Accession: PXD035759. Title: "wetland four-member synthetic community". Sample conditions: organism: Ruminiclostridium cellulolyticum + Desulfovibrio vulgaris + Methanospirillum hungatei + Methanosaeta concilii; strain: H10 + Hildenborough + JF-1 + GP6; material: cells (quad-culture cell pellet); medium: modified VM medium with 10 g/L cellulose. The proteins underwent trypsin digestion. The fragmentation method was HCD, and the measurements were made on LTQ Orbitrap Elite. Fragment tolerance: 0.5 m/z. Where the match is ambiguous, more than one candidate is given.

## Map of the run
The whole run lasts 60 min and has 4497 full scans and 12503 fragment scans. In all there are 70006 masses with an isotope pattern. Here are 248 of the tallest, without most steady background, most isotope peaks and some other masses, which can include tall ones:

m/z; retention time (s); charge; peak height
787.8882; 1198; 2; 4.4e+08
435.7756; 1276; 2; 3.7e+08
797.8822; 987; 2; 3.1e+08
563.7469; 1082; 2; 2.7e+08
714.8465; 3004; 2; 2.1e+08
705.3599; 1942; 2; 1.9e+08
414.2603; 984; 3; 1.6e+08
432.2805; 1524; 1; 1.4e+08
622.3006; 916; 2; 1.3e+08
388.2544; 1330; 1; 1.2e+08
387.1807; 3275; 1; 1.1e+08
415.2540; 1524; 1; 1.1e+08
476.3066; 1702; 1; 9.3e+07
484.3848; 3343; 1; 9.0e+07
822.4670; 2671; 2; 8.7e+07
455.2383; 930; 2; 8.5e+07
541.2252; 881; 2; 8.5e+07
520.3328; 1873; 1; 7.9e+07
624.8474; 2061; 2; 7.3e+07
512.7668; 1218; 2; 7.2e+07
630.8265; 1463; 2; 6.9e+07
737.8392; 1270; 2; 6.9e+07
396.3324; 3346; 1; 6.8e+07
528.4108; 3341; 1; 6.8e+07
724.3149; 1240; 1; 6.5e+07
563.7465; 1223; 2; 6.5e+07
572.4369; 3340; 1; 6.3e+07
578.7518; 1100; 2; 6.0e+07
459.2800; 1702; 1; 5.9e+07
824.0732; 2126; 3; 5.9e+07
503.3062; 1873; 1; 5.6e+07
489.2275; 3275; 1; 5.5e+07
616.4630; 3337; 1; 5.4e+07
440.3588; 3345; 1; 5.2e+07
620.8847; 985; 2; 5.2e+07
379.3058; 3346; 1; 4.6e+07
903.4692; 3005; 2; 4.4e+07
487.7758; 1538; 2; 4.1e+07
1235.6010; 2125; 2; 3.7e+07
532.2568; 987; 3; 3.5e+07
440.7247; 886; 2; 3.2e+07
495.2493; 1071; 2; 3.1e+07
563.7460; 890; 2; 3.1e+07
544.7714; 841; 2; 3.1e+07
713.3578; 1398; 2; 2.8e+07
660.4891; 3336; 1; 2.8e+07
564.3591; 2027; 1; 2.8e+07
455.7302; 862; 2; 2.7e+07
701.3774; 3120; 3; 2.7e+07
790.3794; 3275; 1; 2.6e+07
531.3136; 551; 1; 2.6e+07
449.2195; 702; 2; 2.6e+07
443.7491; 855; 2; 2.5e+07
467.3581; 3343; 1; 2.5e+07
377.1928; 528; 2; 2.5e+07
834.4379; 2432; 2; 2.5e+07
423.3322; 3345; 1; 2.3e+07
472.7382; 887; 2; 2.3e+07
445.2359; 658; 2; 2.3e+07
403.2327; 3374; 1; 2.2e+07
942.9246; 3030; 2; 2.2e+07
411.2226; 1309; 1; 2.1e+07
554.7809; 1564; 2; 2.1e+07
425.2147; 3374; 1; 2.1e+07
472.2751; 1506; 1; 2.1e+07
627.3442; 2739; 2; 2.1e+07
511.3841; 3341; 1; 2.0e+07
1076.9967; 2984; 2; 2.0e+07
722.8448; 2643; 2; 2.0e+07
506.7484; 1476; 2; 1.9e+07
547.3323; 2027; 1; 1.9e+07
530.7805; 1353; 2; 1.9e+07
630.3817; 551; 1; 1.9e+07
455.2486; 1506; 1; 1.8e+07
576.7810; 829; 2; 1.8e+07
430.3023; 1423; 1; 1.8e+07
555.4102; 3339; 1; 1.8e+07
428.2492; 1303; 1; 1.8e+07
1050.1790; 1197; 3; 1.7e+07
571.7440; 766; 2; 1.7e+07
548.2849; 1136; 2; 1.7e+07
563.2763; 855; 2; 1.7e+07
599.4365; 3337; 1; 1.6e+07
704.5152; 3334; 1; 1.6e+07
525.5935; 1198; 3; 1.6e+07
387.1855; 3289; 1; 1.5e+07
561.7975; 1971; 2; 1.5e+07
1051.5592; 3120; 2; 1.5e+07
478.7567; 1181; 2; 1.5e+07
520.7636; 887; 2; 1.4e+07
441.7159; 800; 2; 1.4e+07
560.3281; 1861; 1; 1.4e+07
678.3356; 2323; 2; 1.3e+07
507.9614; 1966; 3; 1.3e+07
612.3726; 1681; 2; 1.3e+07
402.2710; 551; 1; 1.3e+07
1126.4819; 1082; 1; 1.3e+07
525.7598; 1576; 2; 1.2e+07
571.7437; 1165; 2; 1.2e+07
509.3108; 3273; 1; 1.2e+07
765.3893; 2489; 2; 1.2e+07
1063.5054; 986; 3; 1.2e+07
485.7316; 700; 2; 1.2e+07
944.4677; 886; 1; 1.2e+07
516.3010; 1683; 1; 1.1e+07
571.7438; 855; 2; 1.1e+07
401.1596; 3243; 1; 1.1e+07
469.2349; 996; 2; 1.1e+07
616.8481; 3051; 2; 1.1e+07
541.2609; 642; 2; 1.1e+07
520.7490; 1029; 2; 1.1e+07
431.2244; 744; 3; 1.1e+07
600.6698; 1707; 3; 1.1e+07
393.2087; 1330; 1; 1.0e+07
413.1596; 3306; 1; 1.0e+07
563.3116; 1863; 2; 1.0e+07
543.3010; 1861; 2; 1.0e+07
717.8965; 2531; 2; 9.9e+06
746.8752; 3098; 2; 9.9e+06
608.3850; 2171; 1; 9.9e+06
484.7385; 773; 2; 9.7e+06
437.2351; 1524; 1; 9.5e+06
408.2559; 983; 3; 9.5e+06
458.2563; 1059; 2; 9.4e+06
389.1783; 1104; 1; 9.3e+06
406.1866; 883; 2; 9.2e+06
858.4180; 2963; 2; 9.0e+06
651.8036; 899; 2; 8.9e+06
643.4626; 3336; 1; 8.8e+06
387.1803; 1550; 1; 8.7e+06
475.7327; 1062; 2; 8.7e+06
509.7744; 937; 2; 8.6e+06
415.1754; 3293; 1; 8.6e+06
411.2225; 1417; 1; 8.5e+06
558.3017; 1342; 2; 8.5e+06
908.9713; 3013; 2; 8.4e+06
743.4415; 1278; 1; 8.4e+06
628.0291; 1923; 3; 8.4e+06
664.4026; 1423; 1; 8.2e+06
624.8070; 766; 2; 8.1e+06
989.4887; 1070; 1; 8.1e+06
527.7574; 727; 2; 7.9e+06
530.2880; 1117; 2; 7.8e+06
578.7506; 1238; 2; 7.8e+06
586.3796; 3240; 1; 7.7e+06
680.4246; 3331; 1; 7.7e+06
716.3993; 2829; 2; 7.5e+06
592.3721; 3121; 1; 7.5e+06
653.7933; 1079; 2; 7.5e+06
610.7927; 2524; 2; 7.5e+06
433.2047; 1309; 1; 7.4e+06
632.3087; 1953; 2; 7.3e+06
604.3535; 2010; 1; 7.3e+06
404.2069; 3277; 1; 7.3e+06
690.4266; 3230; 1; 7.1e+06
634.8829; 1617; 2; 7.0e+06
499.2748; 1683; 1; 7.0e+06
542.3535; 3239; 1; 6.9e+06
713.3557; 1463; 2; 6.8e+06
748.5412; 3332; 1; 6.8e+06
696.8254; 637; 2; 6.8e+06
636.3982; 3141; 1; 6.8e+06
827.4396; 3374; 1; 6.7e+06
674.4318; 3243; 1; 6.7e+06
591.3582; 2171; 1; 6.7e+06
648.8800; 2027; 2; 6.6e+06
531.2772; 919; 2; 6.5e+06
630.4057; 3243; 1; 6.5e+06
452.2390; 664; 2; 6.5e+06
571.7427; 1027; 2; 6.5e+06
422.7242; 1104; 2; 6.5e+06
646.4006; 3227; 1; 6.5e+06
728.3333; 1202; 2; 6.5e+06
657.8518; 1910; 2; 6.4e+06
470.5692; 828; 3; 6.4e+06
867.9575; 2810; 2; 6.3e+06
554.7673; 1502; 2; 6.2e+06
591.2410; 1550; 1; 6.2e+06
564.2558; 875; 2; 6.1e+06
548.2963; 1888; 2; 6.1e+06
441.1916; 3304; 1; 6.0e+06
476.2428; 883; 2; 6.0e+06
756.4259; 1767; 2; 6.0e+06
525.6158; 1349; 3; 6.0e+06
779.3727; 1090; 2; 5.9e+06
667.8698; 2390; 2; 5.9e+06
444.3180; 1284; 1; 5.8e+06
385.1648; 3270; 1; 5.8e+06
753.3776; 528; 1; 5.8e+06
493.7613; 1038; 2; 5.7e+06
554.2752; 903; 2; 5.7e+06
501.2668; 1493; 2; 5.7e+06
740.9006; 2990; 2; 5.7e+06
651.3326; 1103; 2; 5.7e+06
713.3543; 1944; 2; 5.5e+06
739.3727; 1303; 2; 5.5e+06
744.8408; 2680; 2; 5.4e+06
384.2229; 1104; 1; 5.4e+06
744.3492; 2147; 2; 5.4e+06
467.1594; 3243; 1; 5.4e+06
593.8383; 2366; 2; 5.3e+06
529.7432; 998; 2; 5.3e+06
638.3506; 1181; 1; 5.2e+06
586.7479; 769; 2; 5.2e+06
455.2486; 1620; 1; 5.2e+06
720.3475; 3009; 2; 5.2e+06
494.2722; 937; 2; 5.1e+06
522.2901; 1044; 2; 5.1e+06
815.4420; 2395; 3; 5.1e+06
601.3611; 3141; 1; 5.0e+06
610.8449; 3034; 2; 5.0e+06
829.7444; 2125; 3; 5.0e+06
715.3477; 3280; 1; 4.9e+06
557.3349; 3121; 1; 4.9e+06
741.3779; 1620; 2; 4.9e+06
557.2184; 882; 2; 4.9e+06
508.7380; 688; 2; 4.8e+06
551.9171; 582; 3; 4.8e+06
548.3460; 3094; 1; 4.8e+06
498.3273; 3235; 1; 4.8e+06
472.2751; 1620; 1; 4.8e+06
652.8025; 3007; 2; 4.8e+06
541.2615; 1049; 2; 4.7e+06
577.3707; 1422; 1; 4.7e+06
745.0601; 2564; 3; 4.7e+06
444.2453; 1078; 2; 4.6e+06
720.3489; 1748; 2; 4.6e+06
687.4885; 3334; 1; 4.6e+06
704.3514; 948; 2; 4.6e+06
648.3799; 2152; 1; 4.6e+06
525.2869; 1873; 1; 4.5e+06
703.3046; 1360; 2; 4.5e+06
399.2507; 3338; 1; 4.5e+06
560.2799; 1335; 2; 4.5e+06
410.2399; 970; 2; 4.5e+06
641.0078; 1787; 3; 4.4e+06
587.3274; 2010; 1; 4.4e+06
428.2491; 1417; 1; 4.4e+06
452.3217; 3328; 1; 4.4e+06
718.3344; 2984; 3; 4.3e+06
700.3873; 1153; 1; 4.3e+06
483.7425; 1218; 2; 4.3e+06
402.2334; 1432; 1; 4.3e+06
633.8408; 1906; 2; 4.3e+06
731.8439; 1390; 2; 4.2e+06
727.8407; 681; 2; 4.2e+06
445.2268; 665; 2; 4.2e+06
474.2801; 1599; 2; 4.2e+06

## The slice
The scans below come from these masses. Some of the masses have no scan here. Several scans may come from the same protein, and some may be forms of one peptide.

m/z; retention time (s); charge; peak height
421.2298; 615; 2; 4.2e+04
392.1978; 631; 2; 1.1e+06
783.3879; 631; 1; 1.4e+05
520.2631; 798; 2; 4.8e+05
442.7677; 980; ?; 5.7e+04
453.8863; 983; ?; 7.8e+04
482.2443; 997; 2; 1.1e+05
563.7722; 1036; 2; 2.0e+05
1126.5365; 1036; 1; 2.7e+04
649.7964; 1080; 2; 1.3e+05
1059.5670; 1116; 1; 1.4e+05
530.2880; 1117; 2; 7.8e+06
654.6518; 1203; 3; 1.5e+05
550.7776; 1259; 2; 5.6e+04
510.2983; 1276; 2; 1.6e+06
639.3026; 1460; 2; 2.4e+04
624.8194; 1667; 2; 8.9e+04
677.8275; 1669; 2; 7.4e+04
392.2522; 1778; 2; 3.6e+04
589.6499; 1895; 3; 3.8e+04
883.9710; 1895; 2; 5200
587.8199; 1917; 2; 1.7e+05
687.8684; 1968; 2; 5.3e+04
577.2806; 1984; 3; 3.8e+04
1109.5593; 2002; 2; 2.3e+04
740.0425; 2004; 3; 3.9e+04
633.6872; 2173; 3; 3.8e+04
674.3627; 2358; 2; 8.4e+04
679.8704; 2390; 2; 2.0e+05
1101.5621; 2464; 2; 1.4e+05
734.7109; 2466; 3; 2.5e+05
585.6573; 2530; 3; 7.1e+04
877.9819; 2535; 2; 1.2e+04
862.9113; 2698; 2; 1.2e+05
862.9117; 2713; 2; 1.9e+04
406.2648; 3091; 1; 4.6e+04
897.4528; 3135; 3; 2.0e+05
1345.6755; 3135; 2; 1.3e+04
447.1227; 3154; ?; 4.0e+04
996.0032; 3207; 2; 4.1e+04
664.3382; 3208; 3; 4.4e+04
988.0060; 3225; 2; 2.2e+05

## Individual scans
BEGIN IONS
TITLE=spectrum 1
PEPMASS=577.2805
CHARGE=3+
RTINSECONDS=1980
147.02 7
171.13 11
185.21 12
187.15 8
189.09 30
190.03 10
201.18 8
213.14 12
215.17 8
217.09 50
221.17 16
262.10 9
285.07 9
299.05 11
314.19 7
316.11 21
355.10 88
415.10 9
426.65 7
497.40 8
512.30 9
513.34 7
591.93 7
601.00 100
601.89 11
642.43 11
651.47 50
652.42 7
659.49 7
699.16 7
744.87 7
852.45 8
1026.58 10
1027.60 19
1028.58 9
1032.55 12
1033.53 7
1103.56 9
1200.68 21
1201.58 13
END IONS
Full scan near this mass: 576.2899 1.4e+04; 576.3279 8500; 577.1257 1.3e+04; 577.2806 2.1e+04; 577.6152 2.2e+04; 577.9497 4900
Annotated peaks: 601.00 = y10++, 217.09 = b2, 651.47 = y11++, 189.09 = a2, 1200.68 = y10, 316.11 = b3, 1201.58 = y10 isotope, 1032.55 = y8, 642.43 = y5-NH3 or y11-H2O++, 262.10 = y2, 1103.56 = y9, 512.30 = y4, 215.17 = b4++, 591.93 = y10-H2O++, 1033.53 = y8 isotope, 314.19 = b6++, 659.49 = y5, 147.02 = y1
Top hit: SEVLTPADEEFHIDK (99%)

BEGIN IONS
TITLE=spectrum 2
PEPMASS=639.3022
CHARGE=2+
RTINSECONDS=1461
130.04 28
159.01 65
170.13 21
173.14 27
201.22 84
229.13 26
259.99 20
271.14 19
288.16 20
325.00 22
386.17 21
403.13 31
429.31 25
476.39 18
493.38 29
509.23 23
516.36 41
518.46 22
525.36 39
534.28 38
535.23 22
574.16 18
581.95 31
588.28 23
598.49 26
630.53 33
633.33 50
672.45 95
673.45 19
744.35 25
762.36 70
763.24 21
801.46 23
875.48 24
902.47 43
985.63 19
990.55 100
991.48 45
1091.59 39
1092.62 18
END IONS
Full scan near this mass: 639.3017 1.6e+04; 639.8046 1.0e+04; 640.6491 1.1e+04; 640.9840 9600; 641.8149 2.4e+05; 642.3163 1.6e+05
Annotated peaks: 990.55 = y9, 762.36 = y7, 633.33 = y6, 991.48 = y9 isotope, 516.36 = b4, 1091.59 = y10, 534.28 = y5, 630.53 = precursor-H2O++, 403.13 = b3, 130.04 = y1-NH3, 744.35 = b6, 429.31 = y8-H2O++, 875.48 = y8, 763.24 = y7 isotope, 386.17 = b3-NH3, 288.16 = b2, 271.14 = b2-NH3, 1092.62 = y10 isotope
Top hit: WTDIEVNDGTK (90%)

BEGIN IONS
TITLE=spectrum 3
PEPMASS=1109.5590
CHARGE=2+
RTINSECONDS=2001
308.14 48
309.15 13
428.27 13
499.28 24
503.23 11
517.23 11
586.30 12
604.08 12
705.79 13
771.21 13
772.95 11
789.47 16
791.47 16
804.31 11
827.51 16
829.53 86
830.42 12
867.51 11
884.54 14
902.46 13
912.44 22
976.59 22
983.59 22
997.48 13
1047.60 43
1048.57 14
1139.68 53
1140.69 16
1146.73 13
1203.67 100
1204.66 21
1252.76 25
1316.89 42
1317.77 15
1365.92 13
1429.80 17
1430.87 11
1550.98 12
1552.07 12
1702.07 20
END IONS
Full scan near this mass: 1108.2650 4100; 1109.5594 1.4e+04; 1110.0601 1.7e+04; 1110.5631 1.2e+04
Annotated peaks: 1203.67 = y11, 829.53 = y7, 1047.60 = y9, 1316.89 = y12, 499.28 = b6-H2O, 976.59 = y8, 1204.66 = y11 isotope, 1702.07 = y16, 1429.80 = y13, 789.47 = b9, 1317.77 = y12 isotope, 884.54 = b10-H2O, 1048.57 = y9 isotope, 1146.73 = y10, 428.27 = b5-H2O, 902.46 = b10, 586.30 = b7-H2O, 830.42 = y7 isotope, 1430.87 = y13 isotope, 503.23 = y4, 517.23 = b6
Top hit: GTDTAASGQLIGVAM(ox)PTQSLQR (90%)

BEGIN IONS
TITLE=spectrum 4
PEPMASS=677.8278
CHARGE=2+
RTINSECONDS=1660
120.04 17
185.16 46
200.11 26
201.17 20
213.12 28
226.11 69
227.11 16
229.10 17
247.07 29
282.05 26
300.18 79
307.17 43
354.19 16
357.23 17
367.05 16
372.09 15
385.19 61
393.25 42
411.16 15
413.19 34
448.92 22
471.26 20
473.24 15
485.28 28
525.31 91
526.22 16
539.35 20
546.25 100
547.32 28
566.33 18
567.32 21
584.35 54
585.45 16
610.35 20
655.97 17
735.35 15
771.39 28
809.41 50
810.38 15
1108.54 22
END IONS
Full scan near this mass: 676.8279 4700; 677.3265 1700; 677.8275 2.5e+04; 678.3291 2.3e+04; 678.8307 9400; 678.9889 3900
Annotated peaks: 546.25 = y5, 385.19 = b4, 584.35 = b6, 809.41 = b8, 185.16 = a2, 247.07 = y2, 213.12 = b2, 547.32 = y5 isotope, 771.39 = y7, 1108.54 = b11, 567.32 = b6-NH3, 566.33 = b6-H2O, 357.23 = a4, 229.10 = y2-H2O, 585.45 = b6 isotope, 367.05 = b4-H2O, 810.38 = b8 isotope
Top hit: VLGDAQPQPSDID (99%)

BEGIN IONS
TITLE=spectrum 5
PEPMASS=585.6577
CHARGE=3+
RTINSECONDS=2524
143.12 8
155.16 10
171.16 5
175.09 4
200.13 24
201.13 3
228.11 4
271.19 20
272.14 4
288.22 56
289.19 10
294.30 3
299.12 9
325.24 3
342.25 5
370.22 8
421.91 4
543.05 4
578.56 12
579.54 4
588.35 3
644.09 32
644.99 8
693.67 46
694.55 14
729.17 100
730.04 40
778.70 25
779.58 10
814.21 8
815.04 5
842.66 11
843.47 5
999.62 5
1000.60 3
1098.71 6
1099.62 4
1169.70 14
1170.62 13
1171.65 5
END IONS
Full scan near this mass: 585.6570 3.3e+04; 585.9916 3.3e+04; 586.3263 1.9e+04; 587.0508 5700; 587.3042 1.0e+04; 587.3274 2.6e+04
Annotated peaks: 729.17 = y13++, 288.22 = y2, 693.67 = y12++, 644.09 = y11++, 778.70 = y14++, 200.13 = b3, 271.19 = y2-NH3 or a4, 578.56 = y10++, 842.66 = y16++, 299.12 = b4, 814.21 = y15++, 370.22 = b5, 342.25 = a5, 175.09 = y1, 421.91 = y7++, 294.30 = y5++
Top hit: AGAVAVMALERVPSDIR (99%)

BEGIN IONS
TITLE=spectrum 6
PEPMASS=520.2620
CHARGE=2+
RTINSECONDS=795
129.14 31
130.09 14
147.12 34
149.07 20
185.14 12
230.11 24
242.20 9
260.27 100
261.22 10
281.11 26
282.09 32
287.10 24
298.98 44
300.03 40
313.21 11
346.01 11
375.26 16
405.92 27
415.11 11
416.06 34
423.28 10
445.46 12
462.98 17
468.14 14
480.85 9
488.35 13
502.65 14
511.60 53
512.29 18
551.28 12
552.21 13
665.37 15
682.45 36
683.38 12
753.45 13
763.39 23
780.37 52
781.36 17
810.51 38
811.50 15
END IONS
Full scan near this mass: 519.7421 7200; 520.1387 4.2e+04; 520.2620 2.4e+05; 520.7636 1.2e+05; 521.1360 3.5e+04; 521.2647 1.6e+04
Annotated peaks: 260.27 = y2, 511.60 = precursor-H2O++, 780.37 = b8, 810.51 = y8, 682.45 = y6, 147.12 = y1, 129.14 = y1-H2O, 405.92 = y8++, 287.10 = b3, 230.11 = b2, 763.39 = b8-NH3, 462.98 = y9++, 781.36 = b8 isotope, 375.26 = y3, 665.37 = b7, 811.50 = y8 isotope, 552.21 = b6, 488.35 = y4, 753.45 = y7, 683.38 = y6 isotope, 415.11 = b5, 313.21 = y5++, 242.20 = y2-H2O
Top hit: DNGAGHIDLK (99%)

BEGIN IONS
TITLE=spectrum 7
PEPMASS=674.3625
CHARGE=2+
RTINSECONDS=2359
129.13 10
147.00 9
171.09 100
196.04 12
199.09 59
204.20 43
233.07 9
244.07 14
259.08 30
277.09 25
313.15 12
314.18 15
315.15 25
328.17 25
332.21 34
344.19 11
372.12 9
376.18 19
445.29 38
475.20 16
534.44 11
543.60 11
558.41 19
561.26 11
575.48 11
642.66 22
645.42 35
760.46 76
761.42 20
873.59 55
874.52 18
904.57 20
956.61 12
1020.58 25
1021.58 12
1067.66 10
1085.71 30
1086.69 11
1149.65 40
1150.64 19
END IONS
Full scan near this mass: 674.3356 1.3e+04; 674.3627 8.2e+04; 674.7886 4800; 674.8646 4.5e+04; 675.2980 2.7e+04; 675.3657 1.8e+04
Annotated peaks: 171.09 = a2, 760.46 = y7, 199.09 = b2, 873.59 = y8, 204.20 = y2, 1149.65 = y10, 445.29 = y4, 645.42 = y6, 332.21 = y3, 1020.58 = y9, 315.15 = y3-NH3, 328.17 = b3, 761.42 = y7 isotope, 1150.64 = y10 isotope, 558.41 = y5, 874.52 = y8 isotope, 475.20 = b4, 314.18 = y3-H2O, 1021.58 = y9 isotope, 575.48 = y10++, 129.13 = y1-H2O, 147.00 = y1
Top hit: VVEM(ox)IDSLLQGK (99%)

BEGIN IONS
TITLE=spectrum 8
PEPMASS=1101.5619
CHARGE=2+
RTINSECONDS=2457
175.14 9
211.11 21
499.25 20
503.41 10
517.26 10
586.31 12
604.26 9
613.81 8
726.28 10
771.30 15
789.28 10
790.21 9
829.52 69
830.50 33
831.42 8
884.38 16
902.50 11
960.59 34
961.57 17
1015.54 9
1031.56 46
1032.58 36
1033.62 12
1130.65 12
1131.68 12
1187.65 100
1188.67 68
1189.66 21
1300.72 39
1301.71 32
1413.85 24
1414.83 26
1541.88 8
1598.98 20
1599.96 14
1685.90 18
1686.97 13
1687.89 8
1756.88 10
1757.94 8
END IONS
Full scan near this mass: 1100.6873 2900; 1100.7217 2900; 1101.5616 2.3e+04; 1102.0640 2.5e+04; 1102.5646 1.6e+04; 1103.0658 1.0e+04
Relative to scan 3, the neutral mass is about 15.99 Da lighter. The peaks in common include scan 3's b6, b9, b10, y4 and y7. Moved by the same mass: scan 3's y8 to 960.59, y9 to 1031.56, y10 to 1130.65, y11 to 1187.65, y12 to 1300.72.
Annotated peaks: 1187.65 = y11, 829.52 = y7, 1188.67 = y11 isotope, 1031.56 = y9, 1300.72 = y12, 1032.58 = y9 isotope, 960.59 = y8, 830.50 = y7 isotope, 1301.71 = y12 isotope, 1413.85 = y13, 1598.98 = y15, 499.25 = b6-H2O, 1685.90 = y16, 961.57 = y8 isotope, 884.38 = b10-H2O, 771.30 = b9-H2O, 1599.96 = y15 isotope, 1686.97 = y16 isotope, 586.31 = b7-H2O, 1130.65 = y10, 902.50 = b10, 789.28 = b9, 503.41 = y4, 1756.88 = y17, 517.26 = b6, 175.14 = y1, 604.26 = b7, 1015.54 = b11, 1541.88 = y14, 1757.94 = y17 isotope
Top hit: GTDTAASGQLIGVAMPTQSLQR (99%)

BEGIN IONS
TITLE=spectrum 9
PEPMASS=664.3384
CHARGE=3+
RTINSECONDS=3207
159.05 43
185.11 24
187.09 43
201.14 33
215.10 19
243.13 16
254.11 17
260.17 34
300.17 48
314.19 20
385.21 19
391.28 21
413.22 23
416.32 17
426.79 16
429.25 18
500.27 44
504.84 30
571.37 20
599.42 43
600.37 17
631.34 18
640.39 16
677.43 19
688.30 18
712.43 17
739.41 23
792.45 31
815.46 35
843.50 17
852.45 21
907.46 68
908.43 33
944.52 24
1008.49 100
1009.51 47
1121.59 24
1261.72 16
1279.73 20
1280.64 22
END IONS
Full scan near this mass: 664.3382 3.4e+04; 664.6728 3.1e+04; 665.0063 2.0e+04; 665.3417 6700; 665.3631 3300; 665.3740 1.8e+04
Annotated peaks: 1008.49 = y9, 907.46 = y8, 300.17 = b3, 1009.51 = y9 isotope, 500.27 = b5, 159.05 = a2, 599.42 = b6, 187.09 = b2, 260.17 = y2, 908.43 = y8 isotope, 792.45 = y7, 504.84 = y9++, 1121.59 = y10, 852.45 = b9-H2O, 571.37 = a6, 1279.73 = y12, 215.10 = b4++, 677.43 = y6, 631.34 = y12-H2O++, 429.25 = b4, 416.32 = y4, 712.43 = b7, 640.39 = y12++, 426.79 = b9-H2O++, 243.13 = y2-NH3
Top hit: DAIEAVISALTDDNM(ox)GVIK (99%)

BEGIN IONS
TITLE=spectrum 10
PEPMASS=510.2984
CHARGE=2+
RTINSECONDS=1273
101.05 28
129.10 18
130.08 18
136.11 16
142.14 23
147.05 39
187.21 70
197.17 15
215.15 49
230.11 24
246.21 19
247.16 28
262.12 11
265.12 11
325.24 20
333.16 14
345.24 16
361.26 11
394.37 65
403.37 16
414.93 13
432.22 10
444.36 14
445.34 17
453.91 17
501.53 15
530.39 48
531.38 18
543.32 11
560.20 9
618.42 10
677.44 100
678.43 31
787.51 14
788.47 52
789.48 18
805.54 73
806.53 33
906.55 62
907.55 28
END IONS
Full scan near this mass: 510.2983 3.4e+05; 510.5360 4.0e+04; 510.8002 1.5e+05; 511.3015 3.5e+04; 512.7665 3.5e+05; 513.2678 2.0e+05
Annotated peaks: 677.44 = y6, 805.54 = y7, 187.21 = a2, 906.55 = y8, 788.47 = y7-NH3, 215.15 = b2, 530.39 = y5, 147.05 = y1, 806.53 = y7 isotope, 678.43 = y6 isotope, 907.55 = y8 isotope, 325.24 = b3-H2O, 246.21 = y2, 130.08 = y1-NH3, 129.10 = y1-H2O, 531.38 = y5 isotope, 789.48 = y7-NH3 isotope, 453.91 = y8++, 345.24 = y3, 403.37 = y7++, 197.17 = b2-H2O, 501.53 = precursor-H2O++, 787.51 = y7-H2O
Top hit: ITQFGQVVK (99%)

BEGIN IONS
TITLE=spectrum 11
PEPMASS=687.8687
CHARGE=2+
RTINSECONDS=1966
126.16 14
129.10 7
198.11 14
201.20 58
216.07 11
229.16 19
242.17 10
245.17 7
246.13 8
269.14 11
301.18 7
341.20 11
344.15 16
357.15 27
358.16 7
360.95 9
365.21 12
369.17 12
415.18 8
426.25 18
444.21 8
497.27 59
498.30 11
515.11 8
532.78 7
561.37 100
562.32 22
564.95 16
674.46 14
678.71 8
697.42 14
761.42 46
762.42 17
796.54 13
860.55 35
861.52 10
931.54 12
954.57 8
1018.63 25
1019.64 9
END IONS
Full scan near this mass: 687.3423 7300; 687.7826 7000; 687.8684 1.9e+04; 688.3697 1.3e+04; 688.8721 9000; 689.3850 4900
Annotated peaks: 561.37 = y5, 497.27 = b5-H2O, 201.20 = a2, 761.42 = y7, 860.55 = y8, 357.15 = b3, 1018.63 = y10, 562.32 = y5 isotope, 229.16 = b2, 426.25 = b4-H2O, 762.42 = y7 isotope, 564.95 = y11-H2O++, 674.46 = y6, 796.54 = b8-H2O, 365.21 = y3, 931.54 = y9, 861.52 = y8 isotope, 1019.64 = y10 isotope, 444.21 = b4, 678.71 = precursor-H2O++, 129.10 = y1-H2O, 358.16 = b3 isotope
Top hit: DIQSAVSIPVM(ox)AK (99%)

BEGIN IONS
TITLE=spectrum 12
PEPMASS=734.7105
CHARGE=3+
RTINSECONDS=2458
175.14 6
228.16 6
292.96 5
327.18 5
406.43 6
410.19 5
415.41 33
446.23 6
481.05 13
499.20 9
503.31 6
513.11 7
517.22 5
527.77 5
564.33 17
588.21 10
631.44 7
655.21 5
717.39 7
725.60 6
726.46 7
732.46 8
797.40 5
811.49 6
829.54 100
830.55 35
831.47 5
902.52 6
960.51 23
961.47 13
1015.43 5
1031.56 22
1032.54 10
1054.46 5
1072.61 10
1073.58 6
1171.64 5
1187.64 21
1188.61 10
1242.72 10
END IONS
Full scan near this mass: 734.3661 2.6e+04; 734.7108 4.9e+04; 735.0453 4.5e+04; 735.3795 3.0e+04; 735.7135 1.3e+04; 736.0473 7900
Same neutral mass as scan 8, at another charge and at about the same time. The peaks in common include that scan's b10, b11, y1, y4, y7, y8, y9 and y11.
Annotated peaks: 829.54 = y7, 830.55 = y7 isotope, 415.41 = y7++, 960.51 = y8, 1031.56 = y9, 1187.64 = y11, 961.47 = y8 isotope, 481.05 = y8++, 1188.61 = y11 isotope, 1242.72 = b14, 1072.61 = b12, 1032.54 = y9 isotope, 499.20 = b6-H2O or b11-H2O++, 732.46 = y6, 631.44 = y5, 902.52 = b10, 446.23 = b5, 811.49 = y7-H2O, 1073.58 = b12 isotope, 175.14 = y1, 503.31 = y4, 527.77 = b12-H2O++, 1015.43 = b11, 517.22 = b6, 1171.64 = b13
Top hit: GTDTAASGQLIGVAMPTQSLQR (99%)

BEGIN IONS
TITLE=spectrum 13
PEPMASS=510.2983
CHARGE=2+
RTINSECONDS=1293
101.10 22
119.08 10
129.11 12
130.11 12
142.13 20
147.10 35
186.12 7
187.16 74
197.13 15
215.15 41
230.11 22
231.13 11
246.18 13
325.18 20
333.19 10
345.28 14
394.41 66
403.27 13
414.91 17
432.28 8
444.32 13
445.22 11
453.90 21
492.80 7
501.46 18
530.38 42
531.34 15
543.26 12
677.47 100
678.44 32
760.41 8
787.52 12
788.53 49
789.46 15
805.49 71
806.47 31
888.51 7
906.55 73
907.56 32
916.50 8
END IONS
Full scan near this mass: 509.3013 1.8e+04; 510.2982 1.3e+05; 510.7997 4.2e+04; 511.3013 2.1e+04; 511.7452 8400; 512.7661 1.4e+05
Same precursor as scan 10 and at about the same time. Recurring here: scan 10's y2, y3, y5, y6, y7, y7++, y8 and y8++.
Annotated peaks: 677.47 = y6, 187.16 = a2, 906.55 = y8, 805.49 = y7, 530.38 = y5, 215.15 = b2, 147.10 = y1, 907.56 = y8 isotope, 678.44 = y6 isotope, 806.47 = y7 isotope, 453.90 = y8++, 325.18 = b3-H2O, 501.46 = precursor-H2O++, 531.34 = y5 isotope, 197.13 = b2-H2O, 345.28 = y3, 246.18 = y2, 403.27 = y7++, 130.11 = y1-NH3, 129.11 = y1-H2O, 888.51 = y8-H2O
Top hit: ITQFGQVVK (99%)

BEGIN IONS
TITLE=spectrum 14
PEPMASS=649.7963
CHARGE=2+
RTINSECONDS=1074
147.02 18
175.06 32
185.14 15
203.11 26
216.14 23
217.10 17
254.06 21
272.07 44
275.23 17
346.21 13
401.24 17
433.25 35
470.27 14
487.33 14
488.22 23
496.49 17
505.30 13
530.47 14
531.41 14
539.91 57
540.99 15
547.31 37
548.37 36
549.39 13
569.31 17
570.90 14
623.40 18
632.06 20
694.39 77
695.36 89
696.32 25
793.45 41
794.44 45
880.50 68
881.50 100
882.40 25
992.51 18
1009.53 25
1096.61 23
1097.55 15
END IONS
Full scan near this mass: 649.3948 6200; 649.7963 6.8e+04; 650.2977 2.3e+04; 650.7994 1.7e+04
Annotated peaks: 694.39 = y6, 880.50 = y8, 539.91 = y10-H2O++, 272.07 = b3-H2O, 793.45 = y7, 547.31 = y5, 433.25 = y4, 175.06 = a2, 203.11 = b2, 1009.53 = y9, 488.22 = b5-H2O, 1096.61 = y10, 147.02 = y1, 992.51 = y9-NH3, 401.24 = b4-H2O, 275.23 = y2, 496.49 = y9-H2O++, 1097.55 = y10 isotope, 185.14 = b2-H2O, 505.30 = y9++, 346.21 = y3
Top hit: DSSQ(deam)SVFNSAQK (55%) / DSSQSVFN(deam)SAQK (40%)
Too few site-determining ions to place the modification firmly.

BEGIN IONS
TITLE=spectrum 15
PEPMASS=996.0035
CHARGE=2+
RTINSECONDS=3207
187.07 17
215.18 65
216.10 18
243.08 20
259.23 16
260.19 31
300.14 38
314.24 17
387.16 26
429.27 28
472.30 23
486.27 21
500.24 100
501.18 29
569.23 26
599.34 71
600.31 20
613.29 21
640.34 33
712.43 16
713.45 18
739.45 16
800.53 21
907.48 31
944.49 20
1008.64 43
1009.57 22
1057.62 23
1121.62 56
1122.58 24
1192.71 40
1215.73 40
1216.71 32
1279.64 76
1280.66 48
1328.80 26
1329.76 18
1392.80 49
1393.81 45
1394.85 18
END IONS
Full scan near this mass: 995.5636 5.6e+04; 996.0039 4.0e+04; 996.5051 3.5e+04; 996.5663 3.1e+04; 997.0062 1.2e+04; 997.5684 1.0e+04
The same neutral mass as scan 9, at another charge and at about the same time. The peaks in common include that scan's b6, b7, y2, y8, y9, y10, y12 and y12++.
Annotated peaks: 500.24 = b5, 1279.64 = y12, 599.34 = b6, 1121.62 = y10, 1392.80 = y13, 1280.66 = y12 isotope, 1393.81 = y13 isotope, 1008.64 = y9, 1192.71 = y11, 300.14 = b3, 640.34 = y12++, 907.48 = y8, 260.19 = y2, 501.18 = b5 isotope, 429.27 = b4, 1122.58 = y10 isotope, 472.30 = a5, 1009.57 = y9 isotope, 600.31 = b6 isotope, 187.07 = b2, 712.43 = b7
Top hit: DAIEAVISALTDDNM(ox)GVIK (99%)

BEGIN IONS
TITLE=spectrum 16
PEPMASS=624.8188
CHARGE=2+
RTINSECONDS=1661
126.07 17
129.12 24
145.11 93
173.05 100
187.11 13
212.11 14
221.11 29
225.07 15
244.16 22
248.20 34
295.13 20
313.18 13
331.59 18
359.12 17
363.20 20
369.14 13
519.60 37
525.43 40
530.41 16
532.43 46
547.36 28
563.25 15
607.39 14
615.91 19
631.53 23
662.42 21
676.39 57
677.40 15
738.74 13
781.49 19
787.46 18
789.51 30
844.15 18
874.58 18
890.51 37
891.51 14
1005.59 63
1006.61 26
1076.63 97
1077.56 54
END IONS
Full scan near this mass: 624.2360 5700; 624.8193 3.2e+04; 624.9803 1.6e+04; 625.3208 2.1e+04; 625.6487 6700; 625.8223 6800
Annotated peaks: 173.05 = b2, 1076.63 = y10, 145.11 = a2, 1005.59 = y9, 676.39 = y6, 1077.56 = y10 isotope, 890.51 = y8, 248.20 = y2, 789.51 = y7, 547.36 = y5, 1006.61 = y9 isotope, 129.12 = y1-H2O, 244.16 = b3, 363.20 = y3, 615.91 = precursor-H2O++, 359.12 = b4, 677.40 = y6 isotope, 891.51 = y8 isotope
Top hit: TAADTIEALN(deam)TK (98%)

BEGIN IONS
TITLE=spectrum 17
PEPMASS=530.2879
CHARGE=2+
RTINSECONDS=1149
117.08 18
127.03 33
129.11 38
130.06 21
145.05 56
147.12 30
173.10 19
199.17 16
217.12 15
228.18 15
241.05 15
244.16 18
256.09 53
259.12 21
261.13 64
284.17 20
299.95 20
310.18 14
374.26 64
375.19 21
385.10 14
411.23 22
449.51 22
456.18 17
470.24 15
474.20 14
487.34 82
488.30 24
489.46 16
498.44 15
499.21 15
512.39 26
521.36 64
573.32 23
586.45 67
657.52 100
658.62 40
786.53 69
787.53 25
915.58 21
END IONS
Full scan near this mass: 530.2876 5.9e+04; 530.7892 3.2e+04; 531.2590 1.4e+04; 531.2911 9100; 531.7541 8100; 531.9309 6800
Annotated peaks: 657.52 = y6, 487.34 = y4, 786.53 = y7, 586.45 = y5, 521.36 = precursor-H2O++, 374.26 = y3, 261.13 = y2, 145.05 = b2, 256.09 = b3-H2O, 658.62 = y6 isotope, 129.11 = y1-H2O, 127.03 = b2-H2O, 147.12 = y1, 787.53 = y7 isotope, 488.30 = y4 isotope, 573.32 = b6, 915.58 = y8, 244.16 = y2-NH3, 117.08 = a2, 456.18 = b5-H2O, 470.24 = y4-NH3, 474.20 = b5, 385.10 = b4-H2O
Top hit: GSEEAVILNK (99%)

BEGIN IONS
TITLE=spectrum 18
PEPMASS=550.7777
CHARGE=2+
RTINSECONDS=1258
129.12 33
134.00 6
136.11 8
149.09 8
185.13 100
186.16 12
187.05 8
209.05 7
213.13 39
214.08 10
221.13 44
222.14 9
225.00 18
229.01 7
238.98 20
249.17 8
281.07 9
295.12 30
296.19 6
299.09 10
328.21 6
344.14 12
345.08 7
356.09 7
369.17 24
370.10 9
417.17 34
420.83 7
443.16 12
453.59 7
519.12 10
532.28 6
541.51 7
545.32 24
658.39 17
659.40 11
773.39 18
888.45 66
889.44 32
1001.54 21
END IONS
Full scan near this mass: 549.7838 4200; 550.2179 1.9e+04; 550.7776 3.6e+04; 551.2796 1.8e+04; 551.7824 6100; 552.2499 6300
Annotated peaks: 185.13 = a2, 888.45 = y8, 213.13 = b2, 417.17 = y4, 889.44 = y8 isotope, 545.32 = y5, 1001.54 = y9, 773.39 = y7, 658.39 = y6, 443.16 = b4, 249.17 = y2, 328.21 = b3, 134.00 = y1
Top hit: VLDDIKPADD (99%)

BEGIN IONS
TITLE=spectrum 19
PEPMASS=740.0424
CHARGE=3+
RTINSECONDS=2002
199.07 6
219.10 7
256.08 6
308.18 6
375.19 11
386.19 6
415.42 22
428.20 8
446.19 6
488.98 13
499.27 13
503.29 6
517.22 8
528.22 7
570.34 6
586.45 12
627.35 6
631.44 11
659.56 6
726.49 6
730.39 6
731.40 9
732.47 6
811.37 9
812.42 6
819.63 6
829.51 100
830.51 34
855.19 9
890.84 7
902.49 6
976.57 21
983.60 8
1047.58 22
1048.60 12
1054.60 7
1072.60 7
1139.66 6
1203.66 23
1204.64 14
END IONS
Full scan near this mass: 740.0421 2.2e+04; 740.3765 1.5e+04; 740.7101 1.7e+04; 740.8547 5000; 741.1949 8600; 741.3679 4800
Same neutral mass as scan 3, at another charge and at about the same time. Shared peaks include that scan's b6, b10, y4, y7, y8, y9 and y11.
Annotated peaks: 829.51 = y7, 830.51 = y7 isotope, 1203.66 = y11, 415.42 = y7++, 1047.58 = y9, 976.57 = y8, 1204.64 = y11 isotope, 488.98 = y8++, 499.27 = b6-H2O or b11-H2O++, 586.45 = b13++, 1048.60 = y9 isotope, 375.19 = b4, 631.44 = y5, 517.22 = b6, 428.20 = b5-H2O, 1072.60 = b12, 1054.60 = b12-H2O, 503.29 = y4, 256.08 = b3-H2O, 902.49 = b10, 446.19 = b5
Top hit: GTDTAASGQLIGVAM(ox)PTQSLQR (99%)

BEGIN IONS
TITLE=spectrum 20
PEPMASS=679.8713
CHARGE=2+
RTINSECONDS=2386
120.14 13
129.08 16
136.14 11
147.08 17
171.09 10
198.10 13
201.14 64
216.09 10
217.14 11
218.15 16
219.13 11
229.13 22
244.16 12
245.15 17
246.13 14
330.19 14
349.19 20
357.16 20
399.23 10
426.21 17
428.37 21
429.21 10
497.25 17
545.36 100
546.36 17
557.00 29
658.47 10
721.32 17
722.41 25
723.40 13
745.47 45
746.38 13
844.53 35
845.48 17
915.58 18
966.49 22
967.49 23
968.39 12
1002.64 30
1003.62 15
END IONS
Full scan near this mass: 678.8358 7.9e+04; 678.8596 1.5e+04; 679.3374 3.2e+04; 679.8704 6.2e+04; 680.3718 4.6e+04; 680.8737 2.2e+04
Relative to scan 11, this peptide measures about 15.99 Da lighter. Recurring here: that scan's b2 and b3. Moved by the same mass: scan 11's y3 to 349.19, y5 to 545.36, y6 to 658.47, y7 to 745.47, y8 to 844.53.
Annotated peaks: 545.36 = y5, 201.14 = a2, 745.47 = y7, 844.53 = y8, 1002.64 = y10, 229.13 = b2, 357.16 = b3, 349.19 = y3, 915.58 = y9, 845.48 = y8 isotope, 426.21 = b4-H2O, 546.36 = y5 isotope, 147.08 = y1, 497.25 = b5-H2O, 218.15 = y2, 129.08 = y1-H2O, 1003.62 = y10 isotope, 746.38 = y7 isotope, 658.47 = y6
Top hit: DIQSAVSIPVMAK (99%)

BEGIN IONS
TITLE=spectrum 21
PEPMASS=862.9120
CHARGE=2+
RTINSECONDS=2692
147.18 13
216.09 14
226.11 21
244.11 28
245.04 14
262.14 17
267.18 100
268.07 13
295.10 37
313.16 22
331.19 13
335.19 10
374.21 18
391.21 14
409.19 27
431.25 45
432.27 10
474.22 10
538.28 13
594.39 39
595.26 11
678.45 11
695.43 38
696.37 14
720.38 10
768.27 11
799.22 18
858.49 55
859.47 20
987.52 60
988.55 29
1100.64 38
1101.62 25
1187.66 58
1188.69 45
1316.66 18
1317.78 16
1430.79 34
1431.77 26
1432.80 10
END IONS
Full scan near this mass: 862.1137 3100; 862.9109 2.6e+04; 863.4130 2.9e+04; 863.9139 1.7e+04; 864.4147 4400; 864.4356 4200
Annotated peaks: 267.18 = a2, 987.52 = y8, 1187.66 = y10, 858.49 = y7, 431.25 = y4, 1188.69 = y10 isotope, 594.39 = y5, 1100.64 = y9, 695.43 = y6, 295.10 = b2, 1430.79 = y12, 988.55 = y8 isotope, 409.19 = b3, 1431.77 = y12 isotope, 1101.62 = y9 isotope, 859.47 = y7 isotope, 374.21 = y3, 1316.66 = y11, 1317.78 = y11 isotope, 696.37 = y6 isotope, 391.21 = b3-H2O, 147.18 = y1, 538.28 = b4, 595.26 = y5 isotope, 678.45 = y6-NH3, 432.27 = y4 isotope, 720.38 = b6-H2O
Top hit: FFNESLEYTYGNLK (99%)

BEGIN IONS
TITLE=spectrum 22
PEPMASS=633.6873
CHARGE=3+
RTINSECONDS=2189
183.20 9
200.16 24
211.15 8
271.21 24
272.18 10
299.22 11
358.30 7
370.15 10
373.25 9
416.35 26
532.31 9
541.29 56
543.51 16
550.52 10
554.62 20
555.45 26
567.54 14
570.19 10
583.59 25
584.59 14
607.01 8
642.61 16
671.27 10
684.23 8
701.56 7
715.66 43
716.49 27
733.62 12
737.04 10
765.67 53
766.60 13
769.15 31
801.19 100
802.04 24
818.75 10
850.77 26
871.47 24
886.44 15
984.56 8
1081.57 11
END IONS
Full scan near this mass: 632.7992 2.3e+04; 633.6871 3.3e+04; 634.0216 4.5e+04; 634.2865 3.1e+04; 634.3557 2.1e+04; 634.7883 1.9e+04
Compared with scan 5, this peptide measures about 144.09 Da heavier. The peaks in common include that scan's b3, b4 and b5. Moved by the same mass, divided by the ion's charge: that scan's y12++ to 765.67 (y13++ here), y13++ to 801.19 (y14++ here), y14++ to 850.77 (y15++ here), y15++ to 886.44 (y16++ here).
Annotated peaks: 801.19 = y14++, 541.29 = y9-H2O++, 765.67 = y13++, 715.66 = y12++ or y6, 850.77 = y15++, 416.35 = y3, 200.16 = b3, 271.21 = a4, 642.61 = y11++, 543.51 = b11++, 886.44 = y16++, 567.54 = y15+++, 733.62 = b15-H2O++, 299.22 = b4, 370.15 = b5, 550.52 = y9++, 607.01 = y10++, 358.30 = y6++
Top hit: AGAVAVM(ox)ALERVPSDIRK (99%)

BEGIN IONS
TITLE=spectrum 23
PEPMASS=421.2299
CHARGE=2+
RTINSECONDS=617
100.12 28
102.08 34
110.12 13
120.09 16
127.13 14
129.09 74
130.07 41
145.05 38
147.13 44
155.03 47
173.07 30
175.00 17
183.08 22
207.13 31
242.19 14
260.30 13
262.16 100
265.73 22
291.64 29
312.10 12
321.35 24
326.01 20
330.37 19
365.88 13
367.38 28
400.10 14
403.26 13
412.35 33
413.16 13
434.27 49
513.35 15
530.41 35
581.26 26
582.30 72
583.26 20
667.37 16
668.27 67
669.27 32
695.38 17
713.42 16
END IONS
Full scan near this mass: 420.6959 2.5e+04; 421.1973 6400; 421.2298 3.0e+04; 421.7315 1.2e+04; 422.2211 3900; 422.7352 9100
Annotated peaks: 129.09 = y1-H2O, 582.30 = b5, 155.03 = a2, 147.13 = y1, 530.41 = y4, 412.35 = precursor-H2O++, 183.08 = b2, 265.73 = y4++, 583.26 = b5 isotope, 330.37 = y5++, 695.38 = b6, 713.42 = y6-NH3, 513.35 = y4-NH3, 242.19 = y2-H2O, 365.88 = y6++, 260.30 = y2, 312.10 = b3
Top hit: (pyro)-QAENRLK (99%)

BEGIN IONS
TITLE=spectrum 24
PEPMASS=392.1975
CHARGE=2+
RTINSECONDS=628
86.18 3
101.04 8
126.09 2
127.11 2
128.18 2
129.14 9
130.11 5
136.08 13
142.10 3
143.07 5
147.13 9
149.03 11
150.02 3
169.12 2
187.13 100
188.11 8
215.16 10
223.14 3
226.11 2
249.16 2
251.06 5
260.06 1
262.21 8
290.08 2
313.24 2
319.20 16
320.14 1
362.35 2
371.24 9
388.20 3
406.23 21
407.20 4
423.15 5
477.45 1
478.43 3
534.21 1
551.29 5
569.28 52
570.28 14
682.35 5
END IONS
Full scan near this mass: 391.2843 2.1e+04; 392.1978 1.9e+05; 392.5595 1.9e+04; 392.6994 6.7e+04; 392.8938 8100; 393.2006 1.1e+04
Annotated peaks: 187.13 = a2, 569.28 = y5, 406.23 = y4, 319.20 = y3, 570.28 = y5 isotope, 136.08 = immonium Y, 215.16 = b2, 147.13 = y1, 129.14 = y1-H2O, 262.21 = y2, 682.35 = y6, 551.29 = y5-H2O, 407.20 = y4 isotope, 388.20 = y4-H2O, 86.18 = immonium L/I
Top hit: TLYSGDK (99%)

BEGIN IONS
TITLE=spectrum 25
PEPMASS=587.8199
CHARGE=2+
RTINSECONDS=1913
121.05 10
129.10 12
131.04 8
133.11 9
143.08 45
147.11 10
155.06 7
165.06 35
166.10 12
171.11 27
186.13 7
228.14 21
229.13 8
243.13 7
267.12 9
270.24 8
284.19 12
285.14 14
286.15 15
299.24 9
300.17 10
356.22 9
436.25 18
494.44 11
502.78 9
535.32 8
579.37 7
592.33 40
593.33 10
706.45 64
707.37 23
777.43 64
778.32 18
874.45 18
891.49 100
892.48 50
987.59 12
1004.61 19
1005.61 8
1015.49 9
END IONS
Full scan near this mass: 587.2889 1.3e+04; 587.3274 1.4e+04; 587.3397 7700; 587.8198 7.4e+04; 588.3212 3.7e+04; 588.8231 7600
Annotated peaks: 891.49 = y8, 706.45 = y6, 777.43 = y7, 892.48 = y8 isotope, 143.08 = a2, 592.33 = y5, 171.11 = b2, 707.37 = y6 isotope, 1004.61 = y9, 874.45 = y8-NH3, 436.25 = y3, 778.32 = y7 isotope, 284.19 = b3, 987.59 = y9-NH3, 593.33 = y5 isotope, 502.78 = y9++, 1005.61 = y9 isotope, 535.32 = y4
Top hit: GIINANGVNFR (99%)

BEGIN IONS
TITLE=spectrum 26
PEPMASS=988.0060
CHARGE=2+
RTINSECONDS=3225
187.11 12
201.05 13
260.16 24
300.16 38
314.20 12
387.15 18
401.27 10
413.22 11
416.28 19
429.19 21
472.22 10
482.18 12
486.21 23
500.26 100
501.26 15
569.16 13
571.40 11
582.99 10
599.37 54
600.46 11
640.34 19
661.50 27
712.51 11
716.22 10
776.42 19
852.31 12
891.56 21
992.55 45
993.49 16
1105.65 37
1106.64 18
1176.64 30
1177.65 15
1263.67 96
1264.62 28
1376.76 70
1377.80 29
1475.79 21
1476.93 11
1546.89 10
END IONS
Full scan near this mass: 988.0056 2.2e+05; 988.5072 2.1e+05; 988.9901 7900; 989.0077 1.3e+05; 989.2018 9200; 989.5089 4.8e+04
Against scan 15, this peptide measures about 16.00 Da lighter. Recurring here: scan 15's b2, b3, b4, b5, b6, b7 and y2. Moved by the same mass: scan 15's y8 to 891.56, y9 to 992.55, y10 to 1105.65, y11 to 1176.64, y12 to 1263.67.
Annotated peaks: 500.26 = b5, 1263.67 = y12, 1376.76 = y13, 599.37 = b6, 992.55 = y9, 300.16 = b3, 1105.65 = y10, 1176.64 = y11, 1377.80 = y13 isotope, 1264.62 = y12 isotope, 661.50 = y6, 260.16 = y2, 429.19 = b4, 1475.79 = y14, 891.56 = y8, 416.28 = y4, 776.42 = y7, 1106.64 = y10 isotope, 993.49 = y9 isotope, 501.26 = b5 isotope, 1177.65 = y11 isotope, 187.11 = b2, 482.18 = b5-H2O, 571.40 = a6, 600.46 = b6 isotope, 712.51 = b7, 1476.93 = y14 isotope, 1546.89 = y15, 401.27 = a4, 472.22 = a5
Top hit: DAIEAVISALTDDNMGVIK (99%)

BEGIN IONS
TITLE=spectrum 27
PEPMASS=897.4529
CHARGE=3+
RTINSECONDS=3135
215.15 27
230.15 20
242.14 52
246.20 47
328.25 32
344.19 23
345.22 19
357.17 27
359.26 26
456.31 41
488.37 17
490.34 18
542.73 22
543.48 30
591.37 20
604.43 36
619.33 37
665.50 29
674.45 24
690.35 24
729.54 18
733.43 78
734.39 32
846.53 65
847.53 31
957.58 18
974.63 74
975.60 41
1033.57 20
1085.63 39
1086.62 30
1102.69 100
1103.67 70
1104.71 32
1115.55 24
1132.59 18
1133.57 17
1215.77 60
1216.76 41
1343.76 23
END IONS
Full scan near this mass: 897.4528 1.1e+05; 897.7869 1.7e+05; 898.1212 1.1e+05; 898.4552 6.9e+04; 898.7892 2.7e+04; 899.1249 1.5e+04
Annotated peaks: 1102.69 = y9, 733.43 = y6, 974.63 = y8, 1103.67 = y9 isotope, 846.53 = y7, 1215.77 = y10, 246.20 = y2, 1216.76 = y10 isotope, 456.31 = b4, 975.60 = y8 isotope, 1085.63 = y9-NH3, 619.33 = b5, 604.43 = y5, 734.39 = y6 isotope, 328.25 = b3, 847.53 = y7 isotope, 1086.62 = y9-NH3 isotope, 665.50 = b12-H2O++, 215.15 = b2, 359.26 = y3, 690.35 = b6, 1115.55 = b10-NH3, 674.45 = b12++, 1343.76 = y11, 1033.57 = b9, 591.37 = a5, 729.54 = b13-H2O++, 490.34 = y4, 957.58 = y8-NH3, 1132.59 = b10
Top hit: VDLQYANNDVNTQIQQIENMIVK (99%)

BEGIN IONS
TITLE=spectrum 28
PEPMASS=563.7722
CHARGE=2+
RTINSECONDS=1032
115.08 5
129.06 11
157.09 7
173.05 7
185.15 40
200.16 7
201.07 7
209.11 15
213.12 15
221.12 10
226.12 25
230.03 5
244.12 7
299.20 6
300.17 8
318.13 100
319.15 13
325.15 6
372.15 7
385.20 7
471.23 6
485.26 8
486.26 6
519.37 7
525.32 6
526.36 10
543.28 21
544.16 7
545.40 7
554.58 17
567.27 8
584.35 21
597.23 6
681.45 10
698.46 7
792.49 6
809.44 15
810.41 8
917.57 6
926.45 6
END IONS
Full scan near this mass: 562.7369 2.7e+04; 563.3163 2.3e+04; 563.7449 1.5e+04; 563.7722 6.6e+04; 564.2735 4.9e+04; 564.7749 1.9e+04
Relative to scan 4, the neutral mass is about 228.11 Da lighter. Recurring here: that scan's b2, b4, b6 and b8. Shifted by that mass: that scan's y5 to 318.13 (y3 here), y7 to 543.28 (y5 here).
Annotated peaks: 318.13 = y3, 185.15 = a2, 543.28 = y5, 584.35 = b6, 554.58 = precursor-H2O++, 809.44 = b8, 213.12 = b2, 681.45 = b7, 221.12 = y2, 567.27 = b6-NH3, 300.17 = y3-H2O, 810.41 = b8 isotope, 385.20 = b4, 544.16 = y5 isotope, 525.32 = y5-H2O, 792.49 = b8-NH3
Top hit: VLGDAQPQPSD (99%)

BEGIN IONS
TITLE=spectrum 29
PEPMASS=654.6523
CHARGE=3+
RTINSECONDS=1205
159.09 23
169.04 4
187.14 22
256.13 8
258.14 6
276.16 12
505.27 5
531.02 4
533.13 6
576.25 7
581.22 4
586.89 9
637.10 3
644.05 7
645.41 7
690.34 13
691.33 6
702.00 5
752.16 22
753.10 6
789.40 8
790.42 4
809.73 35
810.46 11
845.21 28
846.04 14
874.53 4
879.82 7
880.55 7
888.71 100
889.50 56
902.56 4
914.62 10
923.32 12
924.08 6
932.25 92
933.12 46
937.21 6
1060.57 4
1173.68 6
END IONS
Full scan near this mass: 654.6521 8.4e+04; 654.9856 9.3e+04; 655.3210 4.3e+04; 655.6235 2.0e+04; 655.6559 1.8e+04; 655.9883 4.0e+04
Annotated peaks: 888.71 = y16++, 932.25 = y17++, 809.73 = y14++, 845.21 = y15++, 159.09 = a2, 187.14 = b2, 752.16 = y13++, 690.34 = y6, 276.16 = y2, 923.32 = y17-H2O++ or y17-NH3++, 789.40 = y7, 256.13 = b3-H2O, 644.05 = y11++, 576.25 = y5, 258.14 = y2-H2O, 691.33 = y6 isotope, 1173.68 = b11, 505.27 = y4, 1060.57 = b10, 531.02 = b10++, 790.42 = y7 isotope, 902.56 = y8, 169.04 = b2-H2O, 637.10 = b12++
Top hit: VSSADTDRVEIVNANDEK (99%)

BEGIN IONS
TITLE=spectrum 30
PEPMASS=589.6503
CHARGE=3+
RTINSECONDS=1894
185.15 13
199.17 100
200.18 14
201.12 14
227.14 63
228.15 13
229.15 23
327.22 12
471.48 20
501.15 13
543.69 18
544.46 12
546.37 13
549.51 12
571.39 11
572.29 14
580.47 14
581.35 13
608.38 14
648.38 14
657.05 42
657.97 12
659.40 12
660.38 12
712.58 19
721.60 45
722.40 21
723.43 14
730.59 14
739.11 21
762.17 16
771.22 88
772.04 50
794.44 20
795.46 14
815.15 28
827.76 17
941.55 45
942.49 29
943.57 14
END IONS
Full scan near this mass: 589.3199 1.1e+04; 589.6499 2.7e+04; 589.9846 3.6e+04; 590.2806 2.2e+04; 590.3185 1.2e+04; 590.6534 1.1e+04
Annotated peaks: 199.17 = a2, 771.22 = y14++, 227.14 = b2, 721.60 = y13++, 941.55 = y8, 657.05 = y12++, 942.49 = y8 isotope, 471.48 = y8++, 794.44 = y7, 712.58 = y13-H2O++, 827.76 = y15++, 723.43 = y6, 608.38 = y5, 580.47 = b11++, 549.51 = y10++, 571.39 = b11-H2O++
Top hit: LLVETNGVFADSKVM(ox)K (99%)

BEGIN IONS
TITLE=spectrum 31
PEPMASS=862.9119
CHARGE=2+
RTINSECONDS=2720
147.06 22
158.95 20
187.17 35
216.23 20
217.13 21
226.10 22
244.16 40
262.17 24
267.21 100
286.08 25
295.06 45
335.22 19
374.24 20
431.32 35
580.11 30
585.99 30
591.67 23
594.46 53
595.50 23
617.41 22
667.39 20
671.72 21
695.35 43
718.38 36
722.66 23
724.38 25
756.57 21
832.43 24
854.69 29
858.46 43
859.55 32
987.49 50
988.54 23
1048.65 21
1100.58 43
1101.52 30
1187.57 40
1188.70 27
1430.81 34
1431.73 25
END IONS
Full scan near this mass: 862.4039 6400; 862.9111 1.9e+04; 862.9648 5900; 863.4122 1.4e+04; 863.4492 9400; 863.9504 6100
The same precursor as scan 21 and at about the same time. Shared peaks include that scan's y3, y4, y6, y7, y8, y9, y10 and y12.
Annotated peaks: 267.21 = a2, 594.46 = y5 or y10++, 987.49 = y8, 295.06 = b2, 858.46 = y7, 695.35 = y6, 1100.58 = y9, 1187.57 = y10, 431.32 = y4, 1430.81 = y12, 1101.52 = y9 isotope, 854.69 = precursor-NH3++, 1188.70 = y10 isotope, 1431.73 = y12 isotope, 988.54 = y8 isotope, 147.06 = y1, 374.24 = y3
Top hit: FFNESLEYTYGNLK (99%)

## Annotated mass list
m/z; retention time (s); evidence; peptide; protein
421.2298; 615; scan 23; (pyro)-QAENRLK; Methyl-accepting chemotaxis sensory transducer (B8I0W0)
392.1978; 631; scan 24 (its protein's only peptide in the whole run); TLYSGDK; Carbohydrate-binding family 25 protein (B8I478) (rests on one peptide)
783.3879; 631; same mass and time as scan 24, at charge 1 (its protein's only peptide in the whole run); TLYSGDK; Carbohydrate-binding family 25 protein (B8I478) (rests on one peptide)
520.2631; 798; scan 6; DNGAGHIDLK; Methyl-accepting chemotaxis sensory transducer (B8I0W0)
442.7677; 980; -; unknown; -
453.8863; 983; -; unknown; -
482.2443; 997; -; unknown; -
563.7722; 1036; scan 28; VLGDAQPQPSD; Xylose isomerase domain protein TIM barrel (B8I6J0)
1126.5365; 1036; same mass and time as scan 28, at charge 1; VLGDAQPQPSD; Xylose isomerase domain protein TIM barrel (B8I6J0)
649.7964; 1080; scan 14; DSSQ(deam)SVFNSAQK (site uncertain); Methyl-accepting chemotaxis sensory transducer (B8I0W0)
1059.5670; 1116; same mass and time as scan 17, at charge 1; GSEEAVILNK; ackA
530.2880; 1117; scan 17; GSEEAVILNK; ackA
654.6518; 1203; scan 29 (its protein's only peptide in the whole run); VSSADTDRVEIVNANDEK; S-layer domain protein (B8I5G1) (rests on one peptide)
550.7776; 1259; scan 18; VLDDIKPADD; groEL
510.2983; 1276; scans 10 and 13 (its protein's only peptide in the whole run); ITQFGQVVK; Butirosin biosynthesis protein H N-terminal domain-containing protein (B8I0Y7) (rests on one peptide)
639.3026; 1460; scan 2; WTDIEVNDGTK; Methyl-accepting chemotaxis sensory transducer (B8I0W0)
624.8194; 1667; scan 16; TAADTIEALN(deam)TK; Methyl-accepting chemotaxis sensory transducer (B8I0W0)
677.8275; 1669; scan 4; VLGDAQPQPSDID; Xylose isomerase domain protein TIM barrel (B8I6J0)
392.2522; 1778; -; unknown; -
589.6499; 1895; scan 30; LLVETNGVFADSKVM(ox)K; Xylose isomerase domain protein TIM barrel (B8I6J0)
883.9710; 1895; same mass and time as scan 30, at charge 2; LLVETNGVFADSKVM(ox)K; Xylose isomerase domain protein TIM barrel (B8I6J0)
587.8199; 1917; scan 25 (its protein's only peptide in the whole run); GIINANGVNFR; NLP/P60 protein (B8I7W8) (rests on one peptide)
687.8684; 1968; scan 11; DIQSAVSIPVM(ox)AK; pdxS
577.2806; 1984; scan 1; SEVLTPADEEFHIDK; pdxS
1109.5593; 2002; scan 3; GTDTAASGQLIGVAM(ox)PTQSLQR; Putative solute-binding component of ABC transporter (B8I3J2)
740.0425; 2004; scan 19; GTDTAASGQLIGVAM(ox)PTQSLQR; Putative solute-binding component of ABC transporter (B8I3J2)
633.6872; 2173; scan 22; AGAVAVM(ox)ALERVPSDIRK; pdxS
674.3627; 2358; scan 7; VVEM(ox)IDSLLQGK; Putative solute-binding component of ABC transporter (B8I3J2)
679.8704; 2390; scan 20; DIQSAVSIPVMAK; pdxS
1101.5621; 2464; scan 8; GTDTAASGQLIGVAMPTQSLQR; Putative solute-binding component of ABC transporter (B8I3J2)
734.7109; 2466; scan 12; GTDTAASGQLIGVAMPTQSLQR; Putative solute-binding component of ABC transporter (B8I3J2)
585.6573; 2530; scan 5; AGAVAVMALERVPSDIR; pdxS
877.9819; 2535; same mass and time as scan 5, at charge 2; AGAVAVMALERVPSDIR; pdxS
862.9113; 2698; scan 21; FFNESLEYTYGNLK; Xylose isomerase domain protein TIM barrel (B8I6J0)
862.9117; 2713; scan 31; FFNESLEYTYGNLK; Xylose isomerase domain protein TIM barrel (B8I6J0)
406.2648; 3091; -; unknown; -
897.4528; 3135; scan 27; VDLQYANNDVNTQIQQIENMIVK; Putative solute-binding component of ABC transporter (B8I3J2)
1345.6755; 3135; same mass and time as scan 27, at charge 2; VDLQYANNDVNTQIQQIENMIVK; Putative solute-binding component of ABC transporter (B8I3J2)
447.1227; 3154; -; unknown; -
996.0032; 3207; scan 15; DAIEAVISALTDDNM(ox)GVIK; ackA
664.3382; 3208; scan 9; DAIEAVISALTDDNM(ox)GVIK; ackA
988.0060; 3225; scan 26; DAIEAVISALTDDNMGVIK; ackA

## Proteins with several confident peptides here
- Scans 1, 5, 11, 20 and 22: 4 peptides of Pyridoxal 5'-phosphate synthase subunit PdxS (pdxS, B8I363). These scans cover residues 35-52, 67-79 and 102-116 of its 292 residues.
- Scans 2, 6, 14, 16 and 23: 5 peptides of Methyl-accepting chemotaxis sensory transducer (Ccel_3226, B8I0W0). These scans cover residues 196-213, 305-314, 430-441 and 511-522 of its 732 residues.
- Scans 3, 7, 8, 12, 19 and 27: 3 peptides of Putative solute-binding component of ABC transporter (Ccel_1987, B8I3J2). These scans cover residues 43-64, 83-105 and 319-330 of its 378 residues.
- Scans 4, 21, 28, 30 and 31: 4 peptides of Xylose isomerase domain protein TIM barrel (Ccel_0500, B8I6J0). These scans cover residues 105-117, 139-154 and 177-190 of its 266 residues.
- Scans 9, 15, 17 and 26: 2 peptides of Acetate kinase (ackA, B8I447). These scans cover residues 46-55 and 62-80 of its 397 residues.